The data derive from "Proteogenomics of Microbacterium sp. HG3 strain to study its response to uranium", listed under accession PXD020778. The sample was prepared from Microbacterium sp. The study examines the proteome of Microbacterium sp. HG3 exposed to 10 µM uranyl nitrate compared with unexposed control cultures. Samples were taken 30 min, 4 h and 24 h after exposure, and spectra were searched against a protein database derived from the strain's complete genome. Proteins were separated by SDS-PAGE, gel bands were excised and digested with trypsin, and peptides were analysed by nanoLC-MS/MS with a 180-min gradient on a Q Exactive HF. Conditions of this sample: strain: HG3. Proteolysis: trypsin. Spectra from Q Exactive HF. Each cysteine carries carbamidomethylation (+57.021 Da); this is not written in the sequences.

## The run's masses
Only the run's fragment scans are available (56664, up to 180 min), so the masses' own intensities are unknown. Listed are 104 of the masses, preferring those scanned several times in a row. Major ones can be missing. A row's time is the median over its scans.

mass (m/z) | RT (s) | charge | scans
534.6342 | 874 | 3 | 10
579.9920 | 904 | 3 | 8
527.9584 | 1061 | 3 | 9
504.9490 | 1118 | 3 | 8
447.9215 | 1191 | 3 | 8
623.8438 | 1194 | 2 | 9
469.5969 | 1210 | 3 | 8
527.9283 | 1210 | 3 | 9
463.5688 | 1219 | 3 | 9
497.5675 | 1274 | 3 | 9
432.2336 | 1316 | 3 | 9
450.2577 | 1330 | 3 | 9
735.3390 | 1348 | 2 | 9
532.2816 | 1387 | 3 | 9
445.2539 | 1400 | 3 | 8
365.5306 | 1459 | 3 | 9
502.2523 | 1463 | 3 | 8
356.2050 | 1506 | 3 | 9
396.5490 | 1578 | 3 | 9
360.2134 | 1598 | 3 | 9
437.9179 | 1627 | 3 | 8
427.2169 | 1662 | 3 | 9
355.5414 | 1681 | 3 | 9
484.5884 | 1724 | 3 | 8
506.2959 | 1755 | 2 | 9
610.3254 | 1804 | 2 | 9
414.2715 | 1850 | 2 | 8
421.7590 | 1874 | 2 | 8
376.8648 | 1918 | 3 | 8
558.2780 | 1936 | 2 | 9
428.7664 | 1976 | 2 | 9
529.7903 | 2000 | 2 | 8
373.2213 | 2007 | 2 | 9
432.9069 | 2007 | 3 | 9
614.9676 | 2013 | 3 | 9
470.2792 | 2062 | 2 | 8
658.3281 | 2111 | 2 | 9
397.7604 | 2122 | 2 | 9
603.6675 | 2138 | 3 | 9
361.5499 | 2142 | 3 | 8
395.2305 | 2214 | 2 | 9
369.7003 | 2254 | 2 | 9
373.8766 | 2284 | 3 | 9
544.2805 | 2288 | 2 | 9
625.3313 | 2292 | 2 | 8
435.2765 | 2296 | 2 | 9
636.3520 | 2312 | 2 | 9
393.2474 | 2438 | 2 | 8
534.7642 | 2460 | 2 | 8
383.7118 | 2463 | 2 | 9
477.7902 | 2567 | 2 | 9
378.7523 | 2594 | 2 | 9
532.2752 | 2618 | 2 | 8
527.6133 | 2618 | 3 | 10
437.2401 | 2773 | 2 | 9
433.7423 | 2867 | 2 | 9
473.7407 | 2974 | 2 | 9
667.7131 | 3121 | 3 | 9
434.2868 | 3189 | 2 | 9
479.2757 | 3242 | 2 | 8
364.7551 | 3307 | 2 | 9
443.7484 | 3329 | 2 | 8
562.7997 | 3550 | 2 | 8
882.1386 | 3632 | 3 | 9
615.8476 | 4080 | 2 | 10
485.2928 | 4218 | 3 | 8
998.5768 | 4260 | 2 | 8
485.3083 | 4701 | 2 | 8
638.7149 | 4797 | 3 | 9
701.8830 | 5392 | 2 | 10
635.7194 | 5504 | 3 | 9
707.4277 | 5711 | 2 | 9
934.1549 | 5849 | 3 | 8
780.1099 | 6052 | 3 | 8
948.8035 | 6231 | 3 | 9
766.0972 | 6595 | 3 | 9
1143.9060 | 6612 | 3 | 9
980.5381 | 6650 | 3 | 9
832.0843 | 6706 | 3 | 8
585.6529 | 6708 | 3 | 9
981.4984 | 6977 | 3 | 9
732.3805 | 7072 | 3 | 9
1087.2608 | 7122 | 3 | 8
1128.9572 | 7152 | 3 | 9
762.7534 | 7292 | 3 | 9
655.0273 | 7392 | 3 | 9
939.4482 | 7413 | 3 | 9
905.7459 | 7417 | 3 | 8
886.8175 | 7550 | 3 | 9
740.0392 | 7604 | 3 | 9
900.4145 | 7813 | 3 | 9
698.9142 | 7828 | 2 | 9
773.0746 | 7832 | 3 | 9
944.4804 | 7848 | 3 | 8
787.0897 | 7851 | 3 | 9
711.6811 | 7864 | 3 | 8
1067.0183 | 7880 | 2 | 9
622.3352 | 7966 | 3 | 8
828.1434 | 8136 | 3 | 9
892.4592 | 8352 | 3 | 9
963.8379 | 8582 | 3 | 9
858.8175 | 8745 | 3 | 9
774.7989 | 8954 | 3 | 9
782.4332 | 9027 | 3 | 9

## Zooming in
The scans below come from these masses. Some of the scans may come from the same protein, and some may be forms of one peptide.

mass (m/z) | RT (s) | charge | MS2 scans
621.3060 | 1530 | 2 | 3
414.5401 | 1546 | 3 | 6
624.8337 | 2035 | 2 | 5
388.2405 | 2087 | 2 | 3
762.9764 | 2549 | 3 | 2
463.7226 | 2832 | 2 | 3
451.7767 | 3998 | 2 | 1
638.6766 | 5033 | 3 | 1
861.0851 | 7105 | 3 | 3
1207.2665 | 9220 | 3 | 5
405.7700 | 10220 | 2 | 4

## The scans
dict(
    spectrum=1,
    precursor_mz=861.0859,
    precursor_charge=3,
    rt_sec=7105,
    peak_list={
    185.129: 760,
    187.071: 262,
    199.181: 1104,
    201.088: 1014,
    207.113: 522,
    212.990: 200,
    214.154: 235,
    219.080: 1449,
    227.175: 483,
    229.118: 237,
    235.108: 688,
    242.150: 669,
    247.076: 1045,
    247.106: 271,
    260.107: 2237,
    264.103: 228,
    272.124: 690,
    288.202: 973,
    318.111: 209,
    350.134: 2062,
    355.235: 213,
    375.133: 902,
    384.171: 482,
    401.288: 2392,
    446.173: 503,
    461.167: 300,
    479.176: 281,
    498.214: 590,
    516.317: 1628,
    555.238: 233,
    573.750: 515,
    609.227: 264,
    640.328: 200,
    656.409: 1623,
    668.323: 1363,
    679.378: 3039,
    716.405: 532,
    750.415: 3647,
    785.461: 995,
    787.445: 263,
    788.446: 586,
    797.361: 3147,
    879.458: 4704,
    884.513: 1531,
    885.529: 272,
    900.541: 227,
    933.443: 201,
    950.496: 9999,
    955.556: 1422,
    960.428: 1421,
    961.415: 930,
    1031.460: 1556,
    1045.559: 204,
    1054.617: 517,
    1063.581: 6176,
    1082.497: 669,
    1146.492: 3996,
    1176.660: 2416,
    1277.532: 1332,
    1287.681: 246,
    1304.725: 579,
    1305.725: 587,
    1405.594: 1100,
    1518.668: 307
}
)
Proposed sequence: M(+15.99)VHNGIEYADMQLIAEAYDLIR [secure]
From: 6-phosphogluconate dehydrogenase, decarboxylating (gndA, A0AAJ5VDA5, Microbacterium maritypicum)
Fragment assignments: 185.13 (int IA), 187.07 (int AD), 199.18 (int LI-28), 201.09 (int AE), 207.11 (int YA-28), 214.15 (int QL-28), 219.08 (int DM-28), 227.18 (int LI), 229.12 (int DL), 235.11 (int YA), 242.15 (int QL), 247.08 (int DM), 260.11 (int MQ), 272.12 (int AEA), 288.20 (y2), 318.11 (int ADM), 350.13 (int YAD), 355.24 (int QLI), 375.13 (int DMQ), 384.17 (b3), 401.29 (y3), 446.17 (int ADMQ), 479.18 (int EYAD), 498.21 (b4), 516.32 (y4), 555.24 (b5), 573.75 (b10^2), 640.33 (a6), 668.32 (b6), 679.38 (y5), 750.42 (y6), 797.36 (b7), 879.46 (y7), 950.50 (y8), 960.43 (b8), 1031.46 (b9), 1063.58 (y9), 1082.50 (b10-64), 1146.49 (b10), 1176.66 (y10), 1277.53 (b11), 1304.73 (y11), 1305.73 (y11+i), 1405.59 (b12), 1518.67 (b13)

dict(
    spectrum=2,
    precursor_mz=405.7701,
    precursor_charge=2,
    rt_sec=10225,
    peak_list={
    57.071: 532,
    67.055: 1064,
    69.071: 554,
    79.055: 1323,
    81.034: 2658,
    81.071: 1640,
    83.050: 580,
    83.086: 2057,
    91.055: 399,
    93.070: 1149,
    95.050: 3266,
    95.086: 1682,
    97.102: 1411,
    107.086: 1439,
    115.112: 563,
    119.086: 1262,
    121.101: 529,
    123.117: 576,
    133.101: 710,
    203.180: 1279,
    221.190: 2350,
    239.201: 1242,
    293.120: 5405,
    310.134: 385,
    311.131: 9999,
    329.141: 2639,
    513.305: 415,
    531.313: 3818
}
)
Proposed sequence: no peptide assigned

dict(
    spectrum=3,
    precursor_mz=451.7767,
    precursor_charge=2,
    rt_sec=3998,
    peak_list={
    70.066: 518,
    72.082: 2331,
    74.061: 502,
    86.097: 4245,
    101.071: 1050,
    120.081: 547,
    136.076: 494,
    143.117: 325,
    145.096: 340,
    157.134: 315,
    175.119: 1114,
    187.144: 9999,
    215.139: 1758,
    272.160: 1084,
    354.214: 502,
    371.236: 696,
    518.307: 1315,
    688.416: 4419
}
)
Proposed sequence: TLGLFPVR [secure]
From: YihY/virulence factor BrkB family protein (PWF71_05480, A0AAJ6AQJ7, Microbacterium maritypicum)
Fragment assignments: 70.07 (Imm-P), 72.08 (Imm-V), 74.06 (a1), 86.10 (Imm-L/I), 120.08 (Imm-F), 175.12 (y1), 187.14 (a2), 215.14 (b2), 272.16 (b3), 354.21 (y3-17), 371.24 (y3), 518.31 (y4), 688.42 (y6)

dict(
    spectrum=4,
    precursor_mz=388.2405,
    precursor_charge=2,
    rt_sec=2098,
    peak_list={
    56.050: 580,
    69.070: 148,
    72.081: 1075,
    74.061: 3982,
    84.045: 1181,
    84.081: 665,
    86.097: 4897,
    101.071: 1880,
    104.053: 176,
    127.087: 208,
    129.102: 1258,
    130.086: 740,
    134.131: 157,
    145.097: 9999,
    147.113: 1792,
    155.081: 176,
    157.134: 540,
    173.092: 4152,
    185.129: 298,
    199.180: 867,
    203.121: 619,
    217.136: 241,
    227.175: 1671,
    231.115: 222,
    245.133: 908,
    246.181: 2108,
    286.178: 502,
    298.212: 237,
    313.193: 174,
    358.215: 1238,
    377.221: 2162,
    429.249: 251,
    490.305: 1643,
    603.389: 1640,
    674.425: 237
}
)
Proposed sequence: TAIIMVK [secure]
From: 6-phosphogluconate dehydrogenase, decarboxylating (gndA, A0AAJ5VDA5, Microbacterium maritypicum)
Fragment assignments: 72.08 (Imm-V), 74.06 (a1), 84.08 (Imm-K-17), 86.10 (Imm-L/I), 104.05 (Imm-M), 129.10 (y1-18), 130.09 (y1-17), 145.10 (a2), 147.11 (y1), 155.08 (b2-18), 157.13 (int AI-28), 173.09 (b2), 185.13 (int AI), 199.18 (int II-28), 203.12 (int MV-28), 217.14 (int IM-28), 227.18 (int II), 231.12 (int MV), 245.13 (int IM), 246.18 (y2), 286.18 (b3), 298.21 (int AII), 358.22 (int IIM), 377.22 (y3), 429.25 (int AIIM), 490.31 (y4), 603.39 (y5), 674.43 (y6)

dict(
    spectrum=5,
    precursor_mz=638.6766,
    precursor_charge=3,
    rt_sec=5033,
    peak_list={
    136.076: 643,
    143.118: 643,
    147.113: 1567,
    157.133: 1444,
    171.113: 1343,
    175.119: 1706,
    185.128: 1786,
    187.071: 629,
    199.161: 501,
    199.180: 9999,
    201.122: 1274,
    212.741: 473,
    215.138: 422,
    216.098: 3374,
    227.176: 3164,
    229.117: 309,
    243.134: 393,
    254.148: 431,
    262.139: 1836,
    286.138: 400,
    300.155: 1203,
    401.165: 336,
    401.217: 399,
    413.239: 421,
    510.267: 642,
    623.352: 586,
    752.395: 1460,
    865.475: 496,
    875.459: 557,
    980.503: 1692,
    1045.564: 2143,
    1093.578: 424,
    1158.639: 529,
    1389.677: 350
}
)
Proposed sequence: LLEGLDDIGLTLRNEDK [probable]
From: 3-isopropylmalate dehydratase small subunit (leuD, A0ACD4B1Q0, Microbacterium maritypicum)
Fragment assignments: 143.12 (int GL-28), 147.11 (y1), 171.11 (int GL), 187.07 (int EG), 199.18 (a2), 201.12 (int LD-28), 215.14 (int LT), 227.18 (b2), 229.12 (int LD), 243.13 (int LE), 262.14 (y2), 286.14 (int GLD), 300.16 (int LEG), 401.17 (int GLDD), 413.24 (b4), 875.46 (y7), 1045.56 (y9), 1158.64 (y10)

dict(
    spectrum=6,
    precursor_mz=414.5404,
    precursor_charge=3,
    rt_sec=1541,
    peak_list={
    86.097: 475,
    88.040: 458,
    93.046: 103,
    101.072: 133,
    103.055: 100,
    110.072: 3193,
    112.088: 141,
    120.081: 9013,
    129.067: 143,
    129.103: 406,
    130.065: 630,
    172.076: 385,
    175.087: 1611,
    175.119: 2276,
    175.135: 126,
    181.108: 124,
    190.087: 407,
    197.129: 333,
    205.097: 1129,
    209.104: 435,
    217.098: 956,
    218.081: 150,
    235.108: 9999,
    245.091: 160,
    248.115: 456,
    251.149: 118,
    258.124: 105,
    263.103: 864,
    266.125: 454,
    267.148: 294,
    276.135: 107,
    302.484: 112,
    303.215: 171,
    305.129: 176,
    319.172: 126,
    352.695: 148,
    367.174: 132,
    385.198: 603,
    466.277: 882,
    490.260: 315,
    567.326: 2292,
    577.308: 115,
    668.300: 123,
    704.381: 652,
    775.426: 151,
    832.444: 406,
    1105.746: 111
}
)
Proposed sequence: DFFGAHTYKR [secure]
From: 6-phosphogluconate dehydrogenase, decarboxylating (gndA, A0AAJ5VDA5, Microbacterium maritypicum)
Fragment assignments: 88.04 (a1), 101.07 (int GA-28), 110.07 (Imm-H), 112.09 (Imm-R-17), 120.08 (Imm-F), 129.07 (int GA), 175.12 (y1), 181.11 (int AH-28), 205.10 (int FG), 209.10 (int AH), 235.11 (a2), 245.09 (b2-18), 263.10 (b2), 266.13 (int GAH), 276.14 (int FGA), 303.22 (y2), 352.70 (y5^2), 367.17 (int GAHT), 466.28 (y3), 490.26 (y8^2), 567.33 (y4), 704.38 (y5), 775.43 (y6), 832.44 (y7)

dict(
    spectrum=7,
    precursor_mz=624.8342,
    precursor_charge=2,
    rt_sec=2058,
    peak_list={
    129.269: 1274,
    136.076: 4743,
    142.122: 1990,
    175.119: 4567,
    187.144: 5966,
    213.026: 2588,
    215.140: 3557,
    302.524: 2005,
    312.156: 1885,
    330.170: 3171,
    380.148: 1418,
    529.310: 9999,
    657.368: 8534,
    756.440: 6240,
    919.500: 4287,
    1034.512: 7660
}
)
Proposed sequence: LTDYVQPTGVR [secure]
Fragment assignments: 136.08 (Imm-Y), 175.12 (y1), 187.14 (a2), 215.14 (b2), 312.16 (b3-18), 330.17 (b3), 380.15 (int TDY), 529.31 (y5), 657.37 (y6), 756.44 (y7), 919.50 (y8), 1034.51 (y9)

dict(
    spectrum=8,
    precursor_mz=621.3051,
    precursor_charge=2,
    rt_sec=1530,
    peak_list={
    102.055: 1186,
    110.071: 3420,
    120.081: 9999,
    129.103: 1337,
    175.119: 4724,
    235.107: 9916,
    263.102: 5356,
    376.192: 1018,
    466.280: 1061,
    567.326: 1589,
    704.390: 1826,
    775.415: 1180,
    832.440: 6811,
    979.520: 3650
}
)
Same neutral mass as scan 6, at another charge and at about the same time. Shared peaks include scan 6's b2, y1, y3, y4, y5, y6 and y7.
Proposed sequence: DFFGAHTYKR [secure]
From: 6-phosphogluconate dehydrogenase, decarboxylating (gndA, A0AAJ5VDA5, Microbacterium maritypicum)
Fragment assignments: 110.07 (Imm-H), 120.08 (Imm-F), 175.12 (y1), 235.11 (a2), 263.10 (b2), 466.28 (y3), 567.33 (y4), 704.39 (y5), 775.42 (y6), 832.44 (y7), 979.52 (y8)

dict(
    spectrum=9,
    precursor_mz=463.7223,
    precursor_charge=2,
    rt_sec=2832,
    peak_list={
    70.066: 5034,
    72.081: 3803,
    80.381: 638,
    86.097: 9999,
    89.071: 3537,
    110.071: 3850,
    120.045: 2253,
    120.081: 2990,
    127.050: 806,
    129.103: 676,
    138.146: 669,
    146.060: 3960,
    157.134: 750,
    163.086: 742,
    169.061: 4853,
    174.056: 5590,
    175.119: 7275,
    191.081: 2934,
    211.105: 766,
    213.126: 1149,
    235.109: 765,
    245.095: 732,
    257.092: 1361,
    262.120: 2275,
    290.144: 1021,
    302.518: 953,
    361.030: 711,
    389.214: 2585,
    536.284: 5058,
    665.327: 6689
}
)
Proposed sequence: unknown

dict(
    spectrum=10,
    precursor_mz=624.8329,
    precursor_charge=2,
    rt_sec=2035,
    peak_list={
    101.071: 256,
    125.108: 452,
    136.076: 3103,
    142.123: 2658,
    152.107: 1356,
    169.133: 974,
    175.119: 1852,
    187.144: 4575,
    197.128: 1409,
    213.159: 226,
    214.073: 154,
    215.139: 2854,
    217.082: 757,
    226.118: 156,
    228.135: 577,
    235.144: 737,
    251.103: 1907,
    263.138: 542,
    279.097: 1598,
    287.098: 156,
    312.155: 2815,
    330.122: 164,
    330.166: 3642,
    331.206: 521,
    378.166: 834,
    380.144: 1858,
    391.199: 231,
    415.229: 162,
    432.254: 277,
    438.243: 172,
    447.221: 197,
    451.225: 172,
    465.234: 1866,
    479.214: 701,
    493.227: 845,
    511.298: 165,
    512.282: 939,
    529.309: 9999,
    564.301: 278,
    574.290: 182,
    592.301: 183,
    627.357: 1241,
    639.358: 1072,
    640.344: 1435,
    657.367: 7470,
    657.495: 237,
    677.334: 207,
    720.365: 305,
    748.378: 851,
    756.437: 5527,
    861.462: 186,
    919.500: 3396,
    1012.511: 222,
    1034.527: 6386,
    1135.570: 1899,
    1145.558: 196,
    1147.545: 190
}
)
The same precursor as scan 7 and at about the same time. Recurring here: that scan's b2, b3, y1, y5, y6, y7, y8 and y9.
Proposed sequence: LTDYVQPTGVR [secure]
Fragment assignments: 101.07 (Imm-Q), 136.08 (Imm-Y), 175.12 (y1), 187.14 (a2), 197.13 (b2-18), 215.14 (b2), 217.08 (int TD), 226.12 (int QP), 228.14 (int VQ), 235.14 (int YV-28), 251.10 (int DY-28), 263.14 (int YV), 279.10 (int DY), 312.16 (b3-18), 330.17 (b3), 331.21 (y3), 378.17 (int DYV), 380.14 (int TDY), 391.20 (int YVQ), 415.23 (y4-17), 432.25 (y4), 465.23 (a4), 479.21 (int TDYV), 493.23 (b4), 511.30 (y5-18), 512.28 (y5-17), 529.31 (y5), 564.30 (a5), 574.29 (b5-18), 592.30 (b5), 639.36 (y6-18), 640.34 (y6-17), 657.37 (y6), 756.44 (y7), 919.50 (y8), 1034.53 (y9), 1135.57 (y10)

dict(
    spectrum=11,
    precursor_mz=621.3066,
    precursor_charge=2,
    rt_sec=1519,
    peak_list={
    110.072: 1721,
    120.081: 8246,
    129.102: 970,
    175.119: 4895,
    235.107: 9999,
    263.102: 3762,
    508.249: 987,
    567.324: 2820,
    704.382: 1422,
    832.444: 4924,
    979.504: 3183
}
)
Same neutral mass as scan 6, at another charge and at about the same time. Shared peaks include scan 6's b2, y1, y4, y5 and y7.
Proposed sequence: DFFGAHTYKR [secure]
From: 6-phosphogluconate dehydrogenase, decarboxylating (gndA, A0AAJ5VDA5, Microbacterium maritypicum)
Fragment assignments: 110.07 (Imm-H), 120.08 (Imm-F), 175.12 (y1), 235.11 (a2), 263.10 (b2), 567.32 (y4), 704.38 (y5), 832.44 (y7), 979.50 (y8)

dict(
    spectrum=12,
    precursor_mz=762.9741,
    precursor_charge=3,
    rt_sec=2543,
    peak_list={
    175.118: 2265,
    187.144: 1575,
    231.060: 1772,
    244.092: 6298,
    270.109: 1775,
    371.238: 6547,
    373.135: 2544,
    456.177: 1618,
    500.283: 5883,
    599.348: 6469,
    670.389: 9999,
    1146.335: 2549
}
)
Proposed sequence: NEEPGDADDDDDDDVAVEPVR [probable]
Fragment assignments: 175.12 (y1), 231.06 (int DD), 244.09 (b2), 270.11 (int PGD), 371.24 (y3), 373.14 (b3), 500.28 (y4), 599.35 (y5), 670.39 (y6)

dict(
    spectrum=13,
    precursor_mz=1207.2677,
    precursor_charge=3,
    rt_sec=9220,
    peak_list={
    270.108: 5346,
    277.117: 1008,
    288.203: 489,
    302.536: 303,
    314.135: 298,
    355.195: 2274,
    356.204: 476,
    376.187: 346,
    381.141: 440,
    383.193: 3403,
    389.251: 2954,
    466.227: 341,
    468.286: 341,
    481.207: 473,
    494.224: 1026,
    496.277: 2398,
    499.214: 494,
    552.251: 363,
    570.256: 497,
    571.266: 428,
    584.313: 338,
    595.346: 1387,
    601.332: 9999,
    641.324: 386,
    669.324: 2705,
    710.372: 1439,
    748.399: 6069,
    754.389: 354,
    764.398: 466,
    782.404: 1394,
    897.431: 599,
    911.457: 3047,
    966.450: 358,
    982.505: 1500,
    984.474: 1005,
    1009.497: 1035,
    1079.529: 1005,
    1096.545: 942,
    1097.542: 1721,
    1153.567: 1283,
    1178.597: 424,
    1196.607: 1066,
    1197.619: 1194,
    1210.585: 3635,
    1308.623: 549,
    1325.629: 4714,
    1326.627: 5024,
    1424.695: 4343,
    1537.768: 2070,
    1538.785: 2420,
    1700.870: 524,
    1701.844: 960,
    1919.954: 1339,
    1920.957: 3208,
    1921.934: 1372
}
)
Proposed sequence: AGGPTDAVIDSLVEVFEPGDIIVDGGNAYFPDTIR [secure]
From: 6-phosphogluconate dehydrogenase, decarboxylating (gndA, A0AAJ5VDA5, Microbacterium maritypicum)
Fragment assignments: 270.11 (int PGD), 277.12 (int FE), 288.20 (y2), 314.14 (int PTD), 376.19 (int EVF), 383.19 (int PGDI), 389.25 (y3), 481.21 (b6-18), 496.28 (int PGDII), 499.21 (b6), 552.25 (b7-18), 570.26 (b7), 584.31 (y5-17), 595.35 (int PGDIIV), 601.33 (y5), 641.32 (a8), 669.32 (b8), 748.40 (y6), 764.40 (b9-18), 782.40 (b9), 897.43 (b10), 911.46 (y7), 966.45 (b11-18), 982.51 (y8), 984.47 (b11), 1079.53 (b12-18), 1096.55 (y9), 1097.54 (b12), 1153.57 (y10), 1178.60 (b13-18), 1196.61 (b13), 1197.62 (b13+i), 1210.59 (y11), 1325.63 (y12), 1326.63 (y12+i), 1424.70 (y13), 1537.77 (y14), 1700.87 (b17), 1919.95 (y18)

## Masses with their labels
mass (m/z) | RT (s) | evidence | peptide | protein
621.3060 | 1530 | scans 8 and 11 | DFFGAHTYKR | gndA
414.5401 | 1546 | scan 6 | DFFGAHTYKR | gndA
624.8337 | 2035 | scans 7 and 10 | LTDYVQPTGVR | -
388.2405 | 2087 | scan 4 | TAIIMVK | gndA
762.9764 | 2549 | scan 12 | NEEPGDADDDDDDDVAVEPVR | -
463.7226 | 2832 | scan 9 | not assigned | -
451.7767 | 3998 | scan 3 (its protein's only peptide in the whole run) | TLGLFPVR | YihY/virulence factor BrkB family protein (A0AAJ6AQJ7) (rests on one peptide)
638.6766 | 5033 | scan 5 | LLEGLDDIGLTLRNEDK | leuD
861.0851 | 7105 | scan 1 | M(+15.99)VHNGIEYADMQLIAEAYDLIR | gndA
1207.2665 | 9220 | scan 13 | AGGPTDAVIDSLVEVFEPGDIIVDGGNAYFPDTIR | gndA
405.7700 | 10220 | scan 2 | not assigned | -

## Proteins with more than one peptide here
- Scans 1, 4, 6, 8, 11 and 13: 4 peptides of 6-phosphogluconate dehydrogenase, decarboxylating (gndA, A0AAJ5VDA5, Microbacterium maritypicum). These scans cover residues 72-113, 186-207 and 449-458 of its 482 residues.